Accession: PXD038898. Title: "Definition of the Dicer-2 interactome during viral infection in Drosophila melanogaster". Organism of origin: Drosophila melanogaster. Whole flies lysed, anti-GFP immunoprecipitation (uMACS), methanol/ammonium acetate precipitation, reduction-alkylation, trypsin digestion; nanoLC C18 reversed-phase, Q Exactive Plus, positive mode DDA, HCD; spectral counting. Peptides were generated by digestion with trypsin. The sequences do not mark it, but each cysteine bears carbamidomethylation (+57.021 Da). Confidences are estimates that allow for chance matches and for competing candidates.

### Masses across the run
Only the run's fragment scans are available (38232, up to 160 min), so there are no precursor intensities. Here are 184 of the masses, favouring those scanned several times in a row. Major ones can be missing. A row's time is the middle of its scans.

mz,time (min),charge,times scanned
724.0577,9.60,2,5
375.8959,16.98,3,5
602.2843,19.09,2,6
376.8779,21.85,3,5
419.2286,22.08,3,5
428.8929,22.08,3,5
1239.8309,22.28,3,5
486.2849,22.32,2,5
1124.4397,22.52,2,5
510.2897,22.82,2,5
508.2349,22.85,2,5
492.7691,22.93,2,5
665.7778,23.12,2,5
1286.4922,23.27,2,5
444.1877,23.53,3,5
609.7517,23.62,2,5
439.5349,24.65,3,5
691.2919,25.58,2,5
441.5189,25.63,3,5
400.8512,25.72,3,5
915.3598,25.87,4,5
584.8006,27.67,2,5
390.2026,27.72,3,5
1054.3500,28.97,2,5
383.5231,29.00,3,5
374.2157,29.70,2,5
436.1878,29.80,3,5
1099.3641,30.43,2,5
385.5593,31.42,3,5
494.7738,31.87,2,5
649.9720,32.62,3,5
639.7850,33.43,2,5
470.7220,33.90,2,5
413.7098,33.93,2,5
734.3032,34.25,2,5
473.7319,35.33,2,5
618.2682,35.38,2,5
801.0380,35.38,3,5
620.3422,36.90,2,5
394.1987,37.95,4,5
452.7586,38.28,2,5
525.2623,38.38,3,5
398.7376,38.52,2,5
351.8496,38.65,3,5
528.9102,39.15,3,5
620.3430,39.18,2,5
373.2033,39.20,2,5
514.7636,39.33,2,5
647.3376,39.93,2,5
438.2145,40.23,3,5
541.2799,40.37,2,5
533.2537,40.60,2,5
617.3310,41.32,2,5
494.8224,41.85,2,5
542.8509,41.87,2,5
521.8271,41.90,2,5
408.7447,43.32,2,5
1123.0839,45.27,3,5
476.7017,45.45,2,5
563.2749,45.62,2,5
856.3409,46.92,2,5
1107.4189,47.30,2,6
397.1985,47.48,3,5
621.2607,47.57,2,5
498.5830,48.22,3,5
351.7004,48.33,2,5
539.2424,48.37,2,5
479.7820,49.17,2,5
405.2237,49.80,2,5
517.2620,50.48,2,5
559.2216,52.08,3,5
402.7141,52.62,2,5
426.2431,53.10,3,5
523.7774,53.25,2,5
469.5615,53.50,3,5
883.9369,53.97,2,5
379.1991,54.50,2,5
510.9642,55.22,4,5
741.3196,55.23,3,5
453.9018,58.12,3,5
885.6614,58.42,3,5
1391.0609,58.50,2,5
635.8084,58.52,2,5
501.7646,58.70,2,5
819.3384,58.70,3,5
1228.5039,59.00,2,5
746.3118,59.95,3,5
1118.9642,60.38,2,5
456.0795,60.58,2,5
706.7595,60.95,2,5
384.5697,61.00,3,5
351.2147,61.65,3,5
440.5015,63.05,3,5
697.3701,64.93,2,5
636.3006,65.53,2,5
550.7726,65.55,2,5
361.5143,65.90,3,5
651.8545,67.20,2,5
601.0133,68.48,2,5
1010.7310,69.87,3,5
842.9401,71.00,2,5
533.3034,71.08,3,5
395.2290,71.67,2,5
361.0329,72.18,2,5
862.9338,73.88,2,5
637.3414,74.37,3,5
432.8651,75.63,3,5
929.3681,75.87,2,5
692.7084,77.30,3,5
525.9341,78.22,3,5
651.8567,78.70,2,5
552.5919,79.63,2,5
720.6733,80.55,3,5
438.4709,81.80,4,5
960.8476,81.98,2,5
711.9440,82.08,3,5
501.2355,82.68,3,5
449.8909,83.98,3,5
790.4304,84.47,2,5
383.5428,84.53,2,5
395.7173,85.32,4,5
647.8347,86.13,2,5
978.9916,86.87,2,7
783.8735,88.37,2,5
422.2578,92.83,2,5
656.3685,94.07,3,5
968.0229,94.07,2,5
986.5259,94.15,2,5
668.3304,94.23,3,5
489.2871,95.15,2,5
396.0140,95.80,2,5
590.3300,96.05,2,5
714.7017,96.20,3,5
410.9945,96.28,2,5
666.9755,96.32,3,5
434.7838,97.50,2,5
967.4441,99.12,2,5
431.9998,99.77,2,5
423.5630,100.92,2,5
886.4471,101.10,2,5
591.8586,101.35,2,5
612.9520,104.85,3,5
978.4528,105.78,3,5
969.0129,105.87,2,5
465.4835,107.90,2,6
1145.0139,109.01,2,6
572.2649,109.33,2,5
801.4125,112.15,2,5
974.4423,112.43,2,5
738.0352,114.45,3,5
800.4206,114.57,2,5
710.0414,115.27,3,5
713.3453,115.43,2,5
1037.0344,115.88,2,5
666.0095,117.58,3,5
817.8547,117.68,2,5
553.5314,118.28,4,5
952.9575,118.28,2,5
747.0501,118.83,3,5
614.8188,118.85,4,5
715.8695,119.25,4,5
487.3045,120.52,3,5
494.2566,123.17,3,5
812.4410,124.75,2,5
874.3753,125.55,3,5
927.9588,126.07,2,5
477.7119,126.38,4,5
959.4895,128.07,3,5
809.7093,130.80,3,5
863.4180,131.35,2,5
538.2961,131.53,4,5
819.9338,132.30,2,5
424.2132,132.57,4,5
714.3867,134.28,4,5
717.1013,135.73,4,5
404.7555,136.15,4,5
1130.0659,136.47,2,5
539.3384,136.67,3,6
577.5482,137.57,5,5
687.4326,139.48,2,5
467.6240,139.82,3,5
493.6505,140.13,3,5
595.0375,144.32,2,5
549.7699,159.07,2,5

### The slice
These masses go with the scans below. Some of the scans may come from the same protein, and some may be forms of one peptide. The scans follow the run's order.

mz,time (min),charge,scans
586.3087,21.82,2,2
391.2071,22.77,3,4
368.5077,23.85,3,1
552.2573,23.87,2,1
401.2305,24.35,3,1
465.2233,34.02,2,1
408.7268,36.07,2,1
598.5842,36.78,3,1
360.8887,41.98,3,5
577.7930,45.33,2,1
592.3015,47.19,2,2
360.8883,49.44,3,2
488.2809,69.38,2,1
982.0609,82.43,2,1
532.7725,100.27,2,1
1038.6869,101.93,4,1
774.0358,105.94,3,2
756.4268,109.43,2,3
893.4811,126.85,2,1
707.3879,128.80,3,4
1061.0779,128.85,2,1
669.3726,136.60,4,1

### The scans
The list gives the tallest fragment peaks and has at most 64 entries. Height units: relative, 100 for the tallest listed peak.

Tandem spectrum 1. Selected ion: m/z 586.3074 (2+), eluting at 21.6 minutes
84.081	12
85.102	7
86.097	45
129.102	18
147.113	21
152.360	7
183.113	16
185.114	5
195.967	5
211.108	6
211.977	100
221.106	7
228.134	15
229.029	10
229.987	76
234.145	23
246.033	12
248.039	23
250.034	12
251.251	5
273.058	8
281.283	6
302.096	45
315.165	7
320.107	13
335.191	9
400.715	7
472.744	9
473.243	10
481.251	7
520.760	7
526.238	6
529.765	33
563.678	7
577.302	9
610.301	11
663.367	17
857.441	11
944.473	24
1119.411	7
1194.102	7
Peak identities:
147.113: y(1)
234.145: y(2)
335.191: y(3)
663.367: y(6)
400.715: y(7) 2+
857.441: y(8)
944.473: y(9)
472.744: y(9) 2+
529.765: y(10) 2+
228.134: b(2)
315.165: b(3)
610.301: b(6)
129.102: y(1)-H2O
520.760: y(10)-H2O 2+
211.108: b(2)-NH3
577.302: precursor-H2O 2+
84.081: K-NH3 immonium
86.097: L/I immonium
473.243: y(9) 2+ isotope
Best hit: LNSGHTNLTSK, 0.99
Protein: ATP-dependent RNA helicase me31b (me31B, P23128)

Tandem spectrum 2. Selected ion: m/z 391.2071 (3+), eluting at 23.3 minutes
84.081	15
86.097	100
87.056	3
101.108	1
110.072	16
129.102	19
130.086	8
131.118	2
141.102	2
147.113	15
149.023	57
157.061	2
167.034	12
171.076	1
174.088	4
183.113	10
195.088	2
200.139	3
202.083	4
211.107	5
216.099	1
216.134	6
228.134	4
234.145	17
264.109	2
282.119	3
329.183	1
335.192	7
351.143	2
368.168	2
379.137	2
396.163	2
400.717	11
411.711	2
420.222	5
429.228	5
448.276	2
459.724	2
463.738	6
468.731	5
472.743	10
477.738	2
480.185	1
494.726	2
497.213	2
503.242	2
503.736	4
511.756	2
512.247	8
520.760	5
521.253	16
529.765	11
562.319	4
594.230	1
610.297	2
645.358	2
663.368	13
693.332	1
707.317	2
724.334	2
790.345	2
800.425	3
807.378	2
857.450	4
The same neutral mass as scan 1, in a different charge state, but 2 min later. Recurring here: scan 1's y(1), y(2), y(3), y(6), y(7) 2+, y(8), y(9) 2+ and y(10) 2+.
Peak identities:
147.113: y(1)
234.145: y(2)
335.192: y(3)
448.276: y(4)
562.319: y(5)
663.368: y(6)
800.425: y(7)
400.717: y(7) 2+
857.450: y(8)
429.228: y(8) 2+
472.743: y(9) 2+
529.765: y(10) 2+
228.134: b(2)
610.297: b(6)
724.334: b(7)
129.102: y(1)-H2O
130.086: y(1)-NH3
216.134: y(2)-H2O
645.358: y(6)-H2O
420.222: y(8)-H2O 2+
463.738: y(9)-H2O 2+
520.760: y(10)-H2O 2+
521.253: y(10)-NH3 2+
211.107: b(2)-NH3
707.317: b(7)-NH3
200.139: a(2)
174.088: int. NS-CO
195.088: int. GH
202.083: int. NS
216.099: int. TN
264.109: int. SGH-H2O
282.119: int. SGH
329.183: int. TNL
396.163: int. NSGH
84.081: K-NH3 immonium
86.097: L/I immonium
87.056: N immonium
101.108: K immonium
110.072: H immonium
Best hit: LNSGHTNLTSK, 0.99
Protein: ATP-dependent RNA helicase me31b (me31B, P23128)

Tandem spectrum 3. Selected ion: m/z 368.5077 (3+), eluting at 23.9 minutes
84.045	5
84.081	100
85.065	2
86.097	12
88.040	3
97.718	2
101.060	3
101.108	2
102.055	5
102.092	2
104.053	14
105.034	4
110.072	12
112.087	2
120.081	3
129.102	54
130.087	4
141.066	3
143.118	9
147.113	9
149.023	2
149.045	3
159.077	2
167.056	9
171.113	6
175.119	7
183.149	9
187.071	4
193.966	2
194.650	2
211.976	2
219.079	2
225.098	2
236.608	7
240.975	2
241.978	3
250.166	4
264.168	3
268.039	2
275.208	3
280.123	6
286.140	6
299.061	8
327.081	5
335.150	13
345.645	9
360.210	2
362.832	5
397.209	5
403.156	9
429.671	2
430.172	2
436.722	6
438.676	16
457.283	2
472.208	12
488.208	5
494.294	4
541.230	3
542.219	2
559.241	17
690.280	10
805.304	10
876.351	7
Peak identities:
175.119: y(1)
335.150: y(2)
472.208: y(3)
236.608: y(3) 2+
559.241: y(4)
280.123: y(4) 2+
690.280: y(5)
345.645: y(5) 2+
805.304: y(6)
403.156: y(6) 2+
876.351: y(7)
438.676: y(7) 2+
488.208: y(8) 2+
541.230: y(4)-H2O
542.219: y(4)-NH3
429.671: y(7)-H2O 2+
397.209: b(4)-NH3
101.108: a(1)
362.832: precursor-NH3 3+
286.140: int. VAD
84.081: K-NH3 immonium
88.040: D immonium
104.053: M immonium
110.072: H immonium
112.087: R-NH3 immonium
430.172: y(7)-H2O 2+ isotope
Best hit: KVADMSHCR, 0.99
Protein: ATP-dependent RNA helicase me31b (me31B, P23128)

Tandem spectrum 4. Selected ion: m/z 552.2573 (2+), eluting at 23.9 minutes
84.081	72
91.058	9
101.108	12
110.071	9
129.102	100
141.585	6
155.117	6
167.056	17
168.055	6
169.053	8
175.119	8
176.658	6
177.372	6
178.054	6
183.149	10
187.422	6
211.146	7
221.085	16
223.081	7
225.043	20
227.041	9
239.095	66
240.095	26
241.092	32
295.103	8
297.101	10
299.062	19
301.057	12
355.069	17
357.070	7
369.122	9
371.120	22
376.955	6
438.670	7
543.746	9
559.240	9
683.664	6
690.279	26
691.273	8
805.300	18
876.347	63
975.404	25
Same neutral mass as scan 3, in a different charge state and at about the same time. Recurring here: scan 3's y(1), y(4), y(5), y(6), y(7) and y(7) 2+.
Peak identities:
175.119: y(1)
559.240: y(4)
690.279: y(5)
805.300: y(6)
876.347: y(7)
438.670: y(7) 2+
975.404: y(8)
211.146: b(2)-NH3
101.108: a(1)
543.746: precursor-NH3 2+
84.081: K-NH3 immonium
110.071: H immonium
Best hit: KVADMSHCR, 0.99
Protein: ATP-dependent RNA helicase me31b (me31B, P23128)

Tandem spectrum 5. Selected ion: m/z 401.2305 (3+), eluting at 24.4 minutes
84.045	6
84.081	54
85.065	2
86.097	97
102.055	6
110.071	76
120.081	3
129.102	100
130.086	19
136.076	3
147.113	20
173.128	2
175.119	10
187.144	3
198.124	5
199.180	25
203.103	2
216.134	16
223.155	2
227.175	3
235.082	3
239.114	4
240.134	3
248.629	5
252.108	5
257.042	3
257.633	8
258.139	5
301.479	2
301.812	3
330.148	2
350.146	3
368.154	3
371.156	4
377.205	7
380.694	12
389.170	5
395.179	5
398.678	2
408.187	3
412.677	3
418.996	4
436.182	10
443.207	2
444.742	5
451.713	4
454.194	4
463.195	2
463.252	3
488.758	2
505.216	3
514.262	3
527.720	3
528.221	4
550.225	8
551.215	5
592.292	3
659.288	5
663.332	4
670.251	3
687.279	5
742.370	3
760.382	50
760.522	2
Peak identities:
147.113: y(1)
463.252: y(4)
592.292: y(5)
663.332: y(6)
760.382: y(7)
380.694: y(7) 2+
444.742: y(8) 2+
227.175: b(2)
129.102: y(1)-H2O
130.086: y(1)-NH3
742.370: y(7)-H2O
199.180: a(2)
84.045: E-H2O immonium
84.081: K-NH3 immonium
86.097: L/I immonium
102.055: E immonium
Best hit: LISKPAEQSTK, 0.99
Protein: FI03239p (Dmel\CG1677, Q9W3R9)

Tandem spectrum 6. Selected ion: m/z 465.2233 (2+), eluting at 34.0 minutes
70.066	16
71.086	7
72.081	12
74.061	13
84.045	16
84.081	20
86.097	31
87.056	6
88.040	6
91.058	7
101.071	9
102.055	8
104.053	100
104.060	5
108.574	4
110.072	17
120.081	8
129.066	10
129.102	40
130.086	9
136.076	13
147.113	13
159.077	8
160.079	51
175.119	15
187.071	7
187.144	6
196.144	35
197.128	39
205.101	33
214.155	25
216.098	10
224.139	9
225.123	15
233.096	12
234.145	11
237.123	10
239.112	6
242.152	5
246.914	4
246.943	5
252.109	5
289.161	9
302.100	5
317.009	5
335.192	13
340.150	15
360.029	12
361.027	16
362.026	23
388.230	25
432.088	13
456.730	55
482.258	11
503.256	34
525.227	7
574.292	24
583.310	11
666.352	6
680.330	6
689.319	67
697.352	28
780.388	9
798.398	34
Peak identities:
147.113: y(1)
234.145: y(2)
335.192: y(3)
482.258: y(4)
583.310: y(5)
697.352: y(6)
798.398: y(7)
233.096: b(2)
129.102: y(1)-H2O
130.086: y(1)-NH3
680.330: y(6)-NH3
780.388: y(7)-H2O
205.101: a(2)
74.061: T immonium
84.081: K-NH3 immonium
87.056: N immonium
104.053: M immonium
120.081: F immonium
Best hit: MTNTFTSK, 0.99
Protein: Mediator of RNA polymerase II transcription subunit 20 (MED20, P91641)
Probably co-isolated: QIDADVNR (2+), giving y(1) 175.119, b(2) 242.152, y(2) 289.161, y(3) 388.230, y(4) 503.256, y(5) 574.292, y(6) 689.319

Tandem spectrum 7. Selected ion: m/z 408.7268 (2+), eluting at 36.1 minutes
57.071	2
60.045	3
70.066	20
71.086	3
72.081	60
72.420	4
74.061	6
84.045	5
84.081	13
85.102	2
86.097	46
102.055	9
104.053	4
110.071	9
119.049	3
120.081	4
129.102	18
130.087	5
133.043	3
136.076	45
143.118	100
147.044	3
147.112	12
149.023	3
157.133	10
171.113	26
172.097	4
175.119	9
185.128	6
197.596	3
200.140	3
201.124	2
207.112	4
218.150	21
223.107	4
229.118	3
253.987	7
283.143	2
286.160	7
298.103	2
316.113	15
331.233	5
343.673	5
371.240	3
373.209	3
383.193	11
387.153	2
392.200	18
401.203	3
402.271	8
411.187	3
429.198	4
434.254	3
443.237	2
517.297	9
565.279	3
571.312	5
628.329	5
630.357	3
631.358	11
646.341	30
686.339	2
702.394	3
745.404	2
Peak identities:
147.112: y(1)
218.150: y(2)
331.233: y(3)
402.271: y(4)
517.297: y(5)
646.341: y(6)
745.404: y(7)
373.209: y(7) 2+
171.113: b(2)
129.102: y(1)-H2O
130.087: y(1)-NH3
200.140: y(2)-H2O
201.124: y(2)-NH3
628.329: y(6)-H2O
143.118: a(2)
157.133: int. AI-CO
185.128: int. AI
229.118: int. VE
298.103: int. EDA-H2O
316.113: int. EDA
429.198: int. EDAI
72.081: V immonium
84.045: E-H2O immonium
84.081: K-NH3 immonium
86.097: L/I immonium
102.055: E immonium
Best hit: AVEDAIAK, 0.99
Protein: FI03239p (Dmel\CG1677, Q9W3R9)

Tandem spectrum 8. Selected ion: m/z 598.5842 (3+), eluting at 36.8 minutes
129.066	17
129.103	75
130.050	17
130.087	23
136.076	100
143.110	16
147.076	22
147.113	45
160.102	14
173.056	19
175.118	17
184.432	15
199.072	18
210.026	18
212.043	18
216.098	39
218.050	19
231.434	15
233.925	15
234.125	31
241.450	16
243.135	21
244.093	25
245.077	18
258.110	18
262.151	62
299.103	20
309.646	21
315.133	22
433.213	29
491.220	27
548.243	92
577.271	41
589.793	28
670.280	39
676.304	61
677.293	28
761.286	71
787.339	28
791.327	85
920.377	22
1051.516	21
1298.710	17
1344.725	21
Peak identities:
175.118: y(1)
262.151: y(2)
491.220: y(4)
548.243: y(5)
676.304: y(7)
791.327: y(8)
920.377: y(9)
761.286: b(8)
244.093: int. DGA
Best hit: KDGAGN[Deamidated]GCLEDGAGNDSR, 0.90
Protein: FI03239p (Dmel\CG1677, Q9W3R9)

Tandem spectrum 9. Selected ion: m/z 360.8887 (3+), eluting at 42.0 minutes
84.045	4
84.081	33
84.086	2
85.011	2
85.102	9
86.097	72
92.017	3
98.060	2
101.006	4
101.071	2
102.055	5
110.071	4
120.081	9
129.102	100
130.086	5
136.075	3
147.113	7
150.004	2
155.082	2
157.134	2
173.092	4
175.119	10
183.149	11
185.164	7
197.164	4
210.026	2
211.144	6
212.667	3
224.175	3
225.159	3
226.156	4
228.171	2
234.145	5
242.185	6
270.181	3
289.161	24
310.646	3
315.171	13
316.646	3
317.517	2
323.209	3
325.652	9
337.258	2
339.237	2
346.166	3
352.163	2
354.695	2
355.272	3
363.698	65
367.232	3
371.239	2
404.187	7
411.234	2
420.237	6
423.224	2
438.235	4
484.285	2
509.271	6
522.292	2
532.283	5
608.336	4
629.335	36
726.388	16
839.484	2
Peak identities:
175.119: y(1)
289.161: y(2)
404.187: y(3)
532.283: y(4)
629.335: y(5)
315.171: y(5) 2+
726.388: y(6)
363.698: y(6) 2+
420.237: y(7) 2+
484.285: y(8) 2+
242.185: b(2)
355.272: b(3)
339.237: b(6) 2+
354.695: y(6)-H2O 2+
411.234: y(7)-H2O 2+
224.175: b(2)-H2O
225.159: b(2)-NH3
337.258: b(3)-H2O
183.149: int. LP-CO
211.144: int. LP
226.156: int. PK
323.209: int. PPK
438.235: int. PPKD
84.081: K-NH3 immonium
86.097: L/I immonium
Best hit: LKLPPKDNR, 0.99
Protein: ATP-dependent RNA helicase me31b (me31B, P23128)

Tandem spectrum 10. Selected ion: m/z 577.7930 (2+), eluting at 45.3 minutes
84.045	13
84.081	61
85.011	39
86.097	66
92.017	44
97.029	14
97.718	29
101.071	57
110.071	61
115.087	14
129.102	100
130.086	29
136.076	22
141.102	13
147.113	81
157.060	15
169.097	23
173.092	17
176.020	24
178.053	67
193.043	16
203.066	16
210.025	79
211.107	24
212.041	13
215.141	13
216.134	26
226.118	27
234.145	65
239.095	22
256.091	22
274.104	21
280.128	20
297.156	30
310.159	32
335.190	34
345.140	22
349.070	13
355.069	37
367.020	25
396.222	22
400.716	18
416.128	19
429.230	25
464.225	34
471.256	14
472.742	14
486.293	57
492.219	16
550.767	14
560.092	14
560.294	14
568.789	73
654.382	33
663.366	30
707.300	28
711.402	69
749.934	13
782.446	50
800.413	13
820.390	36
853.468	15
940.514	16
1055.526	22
Compared with scan 2, the neutral mass is about 17.03 Da lighter. Recurring here: scan 2's y(1), y(2), y(3), y(6), y(7), y(7) 2+, y(8) 2+ and y(9) 2+. Shifted by that mass: scan 2's b(2) to 211.107, b(7) to 707.300.
Peak identities:
147.113: y(1)
234.145: y(2)
335.190: y(3)
663.366: y(6)
800.413: y(7)
400.716: y(7) 2+
429.230: y(8) 2+
472.742: y(9) 2+
211.107: b(2)
492.219: b(5)
707.300: b(7)
820.390: b(8)
129.102: y(1)-H2O
130.086: y(1)-NH3
216.134: y(2)-H2O
464.225: y(9)-NH3 2+
280.128: b(3)-H2O
568.789: precursor-H2O 2+
84.081: K-NH3 immonium
86.097: L/I immonium
110.071: H immonium
Best hit: LN[Ammonia-loss]SGHTNLTSK, 0.75; else anything else, 0.25
Protein: ATP-dependent RNA helicase me31b (me31B, P23128), if the peptide is right

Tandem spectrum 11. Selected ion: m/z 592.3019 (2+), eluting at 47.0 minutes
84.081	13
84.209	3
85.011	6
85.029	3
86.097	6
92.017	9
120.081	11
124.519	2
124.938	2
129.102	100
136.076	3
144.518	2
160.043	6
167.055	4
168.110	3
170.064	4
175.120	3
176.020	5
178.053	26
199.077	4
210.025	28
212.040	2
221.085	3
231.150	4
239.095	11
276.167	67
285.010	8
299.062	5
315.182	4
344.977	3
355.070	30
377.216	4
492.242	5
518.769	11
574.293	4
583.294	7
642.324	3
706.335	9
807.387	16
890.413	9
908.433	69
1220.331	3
Peak identities:
175.120: y(1)
492.242: y(4)
706.335: y(6)
807.387: y(7)
518.769: y(9) 2+
276.167: b(2)
377.216: b(3)
908.433: b(8)
574.293: y(5)-NH3
890.413: b(8)-H2O
583.294: precursor-H2O 2+
84.081: K-NH3 immonium
120.081: F immonium
Best hit: FKTTDVTDTR, 0.99
Protein: ATP-dependent RNA helicase me31b (me31B, P23128)

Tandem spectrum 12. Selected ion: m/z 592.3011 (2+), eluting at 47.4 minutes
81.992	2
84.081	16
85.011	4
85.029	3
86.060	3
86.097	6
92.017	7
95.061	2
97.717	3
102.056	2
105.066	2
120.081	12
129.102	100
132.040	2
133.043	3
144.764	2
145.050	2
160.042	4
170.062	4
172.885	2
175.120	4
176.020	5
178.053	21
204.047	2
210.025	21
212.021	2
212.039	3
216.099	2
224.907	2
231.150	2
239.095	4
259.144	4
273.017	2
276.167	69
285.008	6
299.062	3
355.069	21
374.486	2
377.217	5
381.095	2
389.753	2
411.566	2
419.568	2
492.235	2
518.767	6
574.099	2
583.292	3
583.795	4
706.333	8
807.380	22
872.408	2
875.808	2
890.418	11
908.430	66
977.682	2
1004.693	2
Same precursor as scan 11 and at about the same time. Shared peaks include scan 11's b(2), b(3), b(8), y(1), y(4), y(6), y(7) and y(9) 2+.
Peak identities:
175.120: y(1)
492.235: y(4)
706.333: y(6)
807.380: y(7)
518.767: y(9) 2+
276.167: b(2)
377.217: b(3)
908.430: b(8)
259.144: b(2)-NH3
890.418: b(8)-H2O
583.292: precursor-H2O 2+
583.795: precursor-NH3 2+
84.081: K-NH3 immonium
120.081: F immonium
Best hit: FKTTDVTDTR, 0.99
Protein: ATP-dependent RNA helicase me31b (me31B, P23128)

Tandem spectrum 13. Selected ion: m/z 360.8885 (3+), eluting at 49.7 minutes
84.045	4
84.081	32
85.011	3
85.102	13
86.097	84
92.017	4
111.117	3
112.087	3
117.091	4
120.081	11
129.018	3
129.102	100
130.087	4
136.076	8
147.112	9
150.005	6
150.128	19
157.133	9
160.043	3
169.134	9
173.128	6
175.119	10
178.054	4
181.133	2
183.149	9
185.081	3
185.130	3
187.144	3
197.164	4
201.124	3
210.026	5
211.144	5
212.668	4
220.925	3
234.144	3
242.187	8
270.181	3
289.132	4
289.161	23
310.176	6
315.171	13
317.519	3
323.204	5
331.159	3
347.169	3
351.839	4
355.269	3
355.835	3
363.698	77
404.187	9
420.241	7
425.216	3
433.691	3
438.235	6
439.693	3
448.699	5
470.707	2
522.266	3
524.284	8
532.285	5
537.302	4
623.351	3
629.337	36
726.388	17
Same precursor as scan 9, but 8 min later. Shared peaks include that scan's y(2), y(3), y(4), y(5), y(5) 2+, y(6), y(6) 2+ and y(7) 2+.
Peak identities:
175.119: y(1)
289.161: y(2)
404.187: y(3)
532.285: y(4)
629.337: y(5)
315.171: y(5) 2+
726.388: y(6)
363.698: y(6) 2+
420.241: y(7) 2+
242.187: b(2)
355.269: b(3)
169.134: b(3)-H2O 2+
183.149: int. LP-CO
211.144: int. LP
438.235: int. PPKD
84.081: K-NH3 immonium
86.097: L/I immonium
112.087: R-NH3 immonium
Best hit: LKLPPKDNR, 0.99
Protein: ATP-dependent RNA helicase me31b (me31B, P23128)

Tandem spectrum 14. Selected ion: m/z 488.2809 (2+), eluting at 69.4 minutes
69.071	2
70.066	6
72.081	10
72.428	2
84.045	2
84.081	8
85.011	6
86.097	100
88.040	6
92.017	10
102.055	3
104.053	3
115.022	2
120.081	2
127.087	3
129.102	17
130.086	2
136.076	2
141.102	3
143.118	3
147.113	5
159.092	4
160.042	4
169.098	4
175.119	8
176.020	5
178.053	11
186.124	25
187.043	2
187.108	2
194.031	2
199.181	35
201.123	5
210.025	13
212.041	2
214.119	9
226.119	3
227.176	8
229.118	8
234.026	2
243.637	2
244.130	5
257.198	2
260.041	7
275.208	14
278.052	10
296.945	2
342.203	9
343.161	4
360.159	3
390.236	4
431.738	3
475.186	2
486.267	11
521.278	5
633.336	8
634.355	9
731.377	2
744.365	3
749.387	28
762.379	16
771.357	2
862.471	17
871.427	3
Peak identities:
147.113: y(1)
275.208: y(2)
390.236: y(3)
521.278: y(4)
634.355: y(5)
749.387: y(6)
862.471: y(7)
431.738: y(7) 2+
227.176: b(2)
342.203: b(3)
129.102: y(1)-H2O
130.086: y(1)-NH3
257.198: y(2)-H2O
731.377: y(6)-H2O
199.181: a(2)
201.123: int. LD-CO
229.118: int. LD
244.130: int. DK
360.159: int. DLM
475.186: int. DLMD
84.081: K-NH3 immonium
86.097: L/I immonium
88.040: D immonium
104.053: M immonium
Best hit: ILDLMDKK, 0.99
Protein: ATP-dependent RNA helicase me31b (me31B, P23128)
Probably co-isolated: NVEFPVDR (2+), giving y(1) 175.119, b(2) 214.119, b(3) 343.161, y(4) 486.267, y(5) 633.336, y(6) 762.379

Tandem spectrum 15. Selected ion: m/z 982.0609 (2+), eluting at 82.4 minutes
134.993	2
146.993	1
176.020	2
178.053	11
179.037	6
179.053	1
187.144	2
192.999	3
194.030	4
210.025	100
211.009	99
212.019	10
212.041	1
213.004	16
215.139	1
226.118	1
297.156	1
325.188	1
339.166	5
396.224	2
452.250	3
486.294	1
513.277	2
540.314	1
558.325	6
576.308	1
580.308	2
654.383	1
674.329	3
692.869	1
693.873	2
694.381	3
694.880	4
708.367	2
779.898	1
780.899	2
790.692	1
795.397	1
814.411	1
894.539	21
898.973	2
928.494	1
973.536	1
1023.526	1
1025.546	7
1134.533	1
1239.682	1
Peak identities: -
Best hit: unknown

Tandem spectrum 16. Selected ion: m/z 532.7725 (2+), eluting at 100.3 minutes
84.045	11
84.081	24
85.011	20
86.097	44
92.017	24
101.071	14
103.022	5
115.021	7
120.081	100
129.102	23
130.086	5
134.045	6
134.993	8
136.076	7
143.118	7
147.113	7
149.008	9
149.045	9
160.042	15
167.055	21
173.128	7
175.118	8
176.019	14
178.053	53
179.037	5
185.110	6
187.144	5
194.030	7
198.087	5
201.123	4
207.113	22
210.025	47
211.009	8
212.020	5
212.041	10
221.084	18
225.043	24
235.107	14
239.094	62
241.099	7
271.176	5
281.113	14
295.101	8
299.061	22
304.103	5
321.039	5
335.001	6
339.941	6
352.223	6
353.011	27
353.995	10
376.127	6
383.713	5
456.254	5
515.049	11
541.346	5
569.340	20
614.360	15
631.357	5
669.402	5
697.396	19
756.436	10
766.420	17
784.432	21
Peak identities:
134.045: y(1)
281.113: y(2)
456.254: b(4)
569.340: b(5)
697.396: b(6)
784.432: b(7)
766.420: b(7)-H2O
383.713: b(7)-H2O 2+
541.346: a(5)
669.402: a(6)
756.436: a(7)
84.045: Q-NH3 immonium
86.097: L/I immonium
101.071: Q immonium
120.081: F immonium
Best hit: ARDLLQSFD, 0.98
Protein: IP09724p (Dmel\CG15877, Q9W019)

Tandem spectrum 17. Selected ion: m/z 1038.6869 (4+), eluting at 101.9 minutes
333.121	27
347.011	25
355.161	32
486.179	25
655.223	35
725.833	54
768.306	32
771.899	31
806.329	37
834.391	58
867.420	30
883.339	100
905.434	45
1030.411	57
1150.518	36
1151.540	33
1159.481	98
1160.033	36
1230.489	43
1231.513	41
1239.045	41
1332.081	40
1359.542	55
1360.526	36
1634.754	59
Peak identities:
834.391: y(7)
905.434: y(8)
725.833: y(13) 2+
1634.754: y(15)
1239.045: y(22) 2+
1332.081: y(24) 2+
655.223: b(6)
768.306: b(7)
883.339: b(8)
1030.411: b(9)
1230.489: b(11)
1359.542: b(12)
1150.518: y(21)-NH3 2+
355.161: int. PEQ
Best hit: THDDDALDFEAEEGECPEQAKEPSPMESTANETNQTK isolated at M+1, 0.90
Protein: FI03239p (Dmel\CG1677, Q9W3R9)

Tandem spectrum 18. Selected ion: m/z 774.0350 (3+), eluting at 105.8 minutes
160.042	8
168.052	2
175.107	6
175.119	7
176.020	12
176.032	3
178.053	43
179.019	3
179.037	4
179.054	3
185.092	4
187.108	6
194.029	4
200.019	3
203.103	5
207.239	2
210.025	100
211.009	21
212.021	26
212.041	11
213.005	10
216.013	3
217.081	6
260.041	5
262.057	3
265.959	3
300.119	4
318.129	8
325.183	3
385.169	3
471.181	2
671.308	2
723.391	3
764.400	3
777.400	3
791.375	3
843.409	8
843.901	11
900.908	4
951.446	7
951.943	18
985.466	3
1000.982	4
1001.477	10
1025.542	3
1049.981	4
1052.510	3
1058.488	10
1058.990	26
Peak identities:
175.119: y(1)
723.391: y(5)
843.409: y(13) 2+
900.908: y(14) 2+
951.446: y(15) 2+
1000.982: y(16) 2+
1058.488: y(17) 2+
203.103: b(2)
318.129: b(3)
1049.981: y(17)-NH3 2+
185.092: b(2)-H2O
300.119: b(3)-H2O
175.107: a(2)
951.943: y(15) 2+ isotope
1001.477: y(16) 2+ isotope
1058.990: y(17) 2+ isotope
Best hit: TTDVTDTRGNEFEEFCLKR isolated at M+2, 0.90
Protein: ATP-dependent RNA helicase me31b (me31B, P23128)

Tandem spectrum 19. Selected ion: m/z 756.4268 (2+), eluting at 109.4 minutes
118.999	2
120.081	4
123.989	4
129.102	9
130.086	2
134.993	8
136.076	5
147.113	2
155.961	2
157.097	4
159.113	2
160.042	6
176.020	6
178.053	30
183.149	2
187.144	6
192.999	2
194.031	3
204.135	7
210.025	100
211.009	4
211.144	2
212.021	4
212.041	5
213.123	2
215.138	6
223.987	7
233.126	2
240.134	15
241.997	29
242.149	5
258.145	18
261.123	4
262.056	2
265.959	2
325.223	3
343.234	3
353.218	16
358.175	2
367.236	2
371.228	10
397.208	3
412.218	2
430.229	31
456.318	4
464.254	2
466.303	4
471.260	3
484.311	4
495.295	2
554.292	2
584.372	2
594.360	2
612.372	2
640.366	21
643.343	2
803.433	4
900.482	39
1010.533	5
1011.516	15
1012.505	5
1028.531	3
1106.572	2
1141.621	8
Peak identities:
147.113: y(1)
204.135: y(2)
430.229: y(4)
640.366: y(6)
803.433: y(7)
900.482: y(8)
1028.531: y(9)
1141.621: y(10)
157.097: b(2)
258.145: b(3)
371.228: b(4)
484.311: b(5)
612.372: b(6)
130.086: y(1)-NH3
412.218: y(4)-H2O
1010.533: y(9)-H2O
1011.516: y(9)-NH3
240.134: b(3)-H2O
353.218: b(4)-H2O
466.303: b(5)-H2O
594.360: b(6)-H2O
129.102: a(2)
343.234: a(4)
456.318: a(5)
183.149: int. PL-CO
187.144: int. TI-CO
211.144: int. PL
215.138: int. TI
233.126: int. PY-CO
242.149: int. LQ
261.123: int. PY
358.175: int. PYP
397.208: int. LPEG
471.260: int. PYPL
136.076: Y immonium
Best hit: GVTILQPYPLPEGK, 0.99
Protein: Mediator of RNA polymerase II transcription subunit 20 (MED20, P91641)

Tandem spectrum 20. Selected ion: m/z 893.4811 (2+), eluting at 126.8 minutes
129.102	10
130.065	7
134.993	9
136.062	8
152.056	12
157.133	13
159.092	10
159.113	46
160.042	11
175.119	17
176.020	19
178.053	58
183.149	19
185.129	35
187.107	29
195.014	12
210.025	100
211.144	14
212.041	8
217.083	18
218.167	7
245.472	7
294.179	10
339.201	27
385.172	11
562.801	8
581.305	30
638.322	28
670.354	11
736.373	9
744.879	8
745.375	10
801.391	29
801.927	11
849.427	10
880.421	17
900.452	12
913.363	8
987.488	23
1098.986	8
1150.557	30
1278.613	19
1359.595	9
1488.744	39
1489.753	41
Peak identities:
175.119: y(1)
581.305: y(5)
638.322: y(6)
801.391: y(7)
900.452: y(8)
987.488: y(9)
1150.557: y(10)
1278.613: y(11)
1488.744: y(13)
744.879: y(13) 2+
185.129: b(2)
736.373: y(13)-NH3 2+
157.133: a(2)
339.201: int. PLQ
745.375: y(13) 2+ isotope
1489.753: y(13) isotope
Best hit: ALLPLQYSVYGPPPDR, 0.99
Protein: FI03239p (Dmel\CG1677, Q9W3R9)

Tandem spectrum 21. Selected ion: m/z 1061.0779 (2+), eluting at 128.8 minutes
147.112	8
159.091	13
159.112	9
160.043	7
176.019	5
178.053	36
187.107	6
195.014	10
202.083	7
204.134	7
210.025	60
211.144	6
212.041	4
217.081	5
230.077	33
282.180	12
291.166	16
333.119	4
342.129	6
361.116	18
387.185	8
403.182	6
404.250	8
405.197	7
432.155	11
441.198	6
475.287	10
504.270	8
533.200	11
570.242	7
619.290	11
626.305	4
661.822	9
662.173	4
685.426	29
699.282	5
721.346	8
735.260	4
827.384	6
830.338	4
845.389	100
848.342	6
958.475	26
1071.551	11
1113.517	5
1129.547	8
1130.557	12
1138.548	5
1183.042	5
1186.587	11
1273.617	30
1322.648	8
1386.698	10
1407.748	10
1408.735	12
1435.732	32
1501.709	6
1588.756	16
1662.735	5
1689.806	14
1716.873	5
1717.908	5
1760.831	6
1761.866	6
Peak identities:
147.112: y(1)
204.134: y(2)
291.166: y(3)
404.250: y(4)
475.287: y(5)
685.426: y(7)
626.305: b(5)
1322.648: b(12)
661.822: b(12) 2+
1435.732: b(13)
187.107: y(2)-NH3
159.091: W immonium
Best hit: GWERPSPIQEAAIPIALSGK isolated at M+1, 0.90
Protein: ATP-dependent RNA helicase me31b (me31B, P23128)

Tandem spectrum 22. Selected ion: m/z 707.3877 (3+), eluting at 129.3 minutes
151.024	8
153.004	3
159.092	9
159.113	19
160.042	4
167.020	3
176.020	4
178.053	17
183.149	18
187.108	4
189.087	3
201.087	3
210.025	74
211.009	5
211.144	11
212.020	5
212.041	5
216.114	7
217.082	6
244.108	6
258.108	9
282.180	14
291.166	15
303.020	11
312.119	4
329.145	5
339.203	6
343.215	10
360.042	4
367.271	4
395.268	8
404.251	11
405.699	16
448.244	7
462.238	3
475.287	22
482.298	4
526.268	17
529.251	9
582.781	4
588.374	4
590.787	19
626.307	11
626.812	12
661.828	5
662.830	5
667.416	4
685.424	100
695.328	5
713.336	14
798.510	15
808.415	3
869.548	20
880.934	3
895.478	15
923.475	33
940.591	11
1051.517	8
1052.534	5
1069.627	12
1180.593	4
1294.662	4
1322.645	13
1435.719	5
Peak identities:
291.166: y(3)
404.251: y(4)
475.287: y(5)
588.374: y(6)
685.424: y(7)
343.215: y(7) 2+
798.510: y(8)
869.548: y(9)
940.591: y(10)
1069.627: y(11)
244.108: b(2)
529.251: b(4)
626.307: b(5)
713.336: b(6)
405.699: b(7) 2+
923.475: b(8)
462.238: b(8) 2+
1051.517: b(9)
526.268: b(9) 2+
1180.593: b(10)
590.787: b(10) 2+
1322.645: b(12)
661.828: b(12) 2+
1435.719: b(13)
187.108: y(2)-NH3
667.416: y(7)-H2O
695.328: b(6)-H2O
216.114: a(2)
895.478: a(8)
1294.662: a(12)
183.149: int. PI-CO
201.087: int. EA
211.144: int. PI
258.108: int. QE
282.180: int. AIP
329.145: int. QEA
339.203: int. PIQ
395.268: int. AIPI
482.298: int. PIALS
159.092: W immonium
Best hit: GWERPSPIQEAAIPIALSGK, 0.99
Protein: ATP-dependent RNA helicase me31b (me31B, P23128)

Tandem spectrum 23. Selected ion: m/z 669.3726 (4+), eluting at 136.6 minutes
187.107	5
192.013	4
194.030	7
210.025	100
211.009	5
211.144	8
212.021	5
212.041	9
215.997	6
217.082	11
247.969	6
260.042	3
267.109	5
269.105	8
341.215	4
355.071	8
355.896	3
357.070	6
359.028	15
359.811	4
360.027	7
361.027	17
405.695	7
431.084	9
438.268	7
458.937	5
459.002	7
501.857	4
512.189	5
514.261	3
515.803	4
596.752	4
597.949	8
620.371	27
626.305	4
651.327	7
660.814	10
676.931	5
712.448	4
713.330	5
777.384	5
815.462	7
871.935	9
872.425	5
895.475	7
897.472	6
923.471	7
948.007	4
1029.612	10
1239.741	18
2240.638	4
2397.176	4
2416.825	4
Relative to scan 22, this peptide measures about 554.32 Da heavier. Shared peaks include that scan's b(5), b(6), b(7) 2+ and b(8). Shifted by that mass, divided by the ion's charge: scan 22's y(5) to 1029.612 (y(10) here), y(7) to 1239.741 (y(12) here), y(7) 2+ to 620.371 (y(12) 2+ here).
Peak identities:
1029.612: y(10)
1239.741: y(12)
620.371: y(12) 2+
712.448: y(14) 2+
626.305: b(5)
713.330: b(6)
405.695: b(7) 2+
923.471: b(8)
895.475: a(8)
Best hit: GWERPSPIQEAAIPIALSGKDVLAR, 0.90
Protein: ATP-dependent RNA helicase me31b (me31B, P23128)

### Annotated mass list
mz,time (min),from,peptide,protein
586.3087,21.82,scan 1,LNSGHTNLTSK,me31B
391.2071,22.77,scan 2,LNSGHTNLTSK,me31B
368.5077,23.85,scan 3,KVADMSHCR,me31B
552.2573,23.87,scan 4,KVADMSHCR,me31B
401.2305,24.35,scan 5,LISKPAEQSTK,FI03239p (Q9W3R9)
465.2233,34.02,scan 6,MTNTFTSK,MED20
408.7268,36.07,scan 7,AVEDAIAK,FI03239p (Q9W3R9)
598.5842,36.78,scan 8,KDGAGN[Deamidated]GCLEDGAGNDSR,FI03239p (Q9W3R9)
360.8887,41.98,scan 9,LKLPPKDNR,me31B
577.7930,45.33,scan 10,LN[Ammonia-loss]SGHTNLTSK (uncertain),"me31B, if the peptide is right"
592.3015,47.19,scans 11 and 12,FKTTDVTDTR,me31B
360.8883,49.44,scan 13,LKLPPKDNR,me31B
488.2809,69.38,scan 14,ILDLMDKK,me31B
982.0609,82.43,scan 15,unlabelled,-
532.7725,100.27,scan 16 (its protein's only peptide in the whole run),ARDLLQSFD,IP09724p (Q9W019) (rests on one peptide)
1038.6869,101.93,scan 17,THDDDALDFEAEEGECPEQAKEPSPMESTANETNQTK isolated at M+1,FI03239p (Q9W3R9)
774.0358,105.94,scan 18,TTDVTDTRGNEFEEFCLKR isolated at M+2,me31B
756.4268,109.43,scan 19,GVTILQPYPLPEGK,MED20
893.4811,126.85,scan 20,ALLPLQYSVYGPPPDR,FI03239p (Q9W3R9)
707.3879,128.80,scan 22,GWERPSPIQEAAIPIALSGK,me31B
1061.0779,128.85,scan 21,GWERPSPIQEAAIPIALSGK isolated at M+1,me31B
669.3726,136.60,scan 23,GWERPSPIQEAAIPIALSGKDVLAR,me31B

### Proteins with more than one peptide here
- Scans 1, 2, 3, 4, 9, 11, 12, 13, 14, 18, 21, 22 and 23: 8 peptides of ATP-dependent RNA helicase me31b (me31B, P23128). These scans cover residues 6-16, 38-67, 77-101 and 187-202 of its 459 residues. Scan 10 may belong here too.
- Scans 5, 7, 8, 17 and 20: 5 peptides of FI03239p (Dmel\CG1677, Q9W3R9). These scans cover residues 279-315, 347-364, 630-645, 894-904 and 987-994 of its 1000 residues.
- Scans 6 and 19: 2 peptides of Mediator of RNA polymerase II transcription subunit 20 (MED20, P91641). These scans cover residues 2-15 and 100-107 of its 252 residues.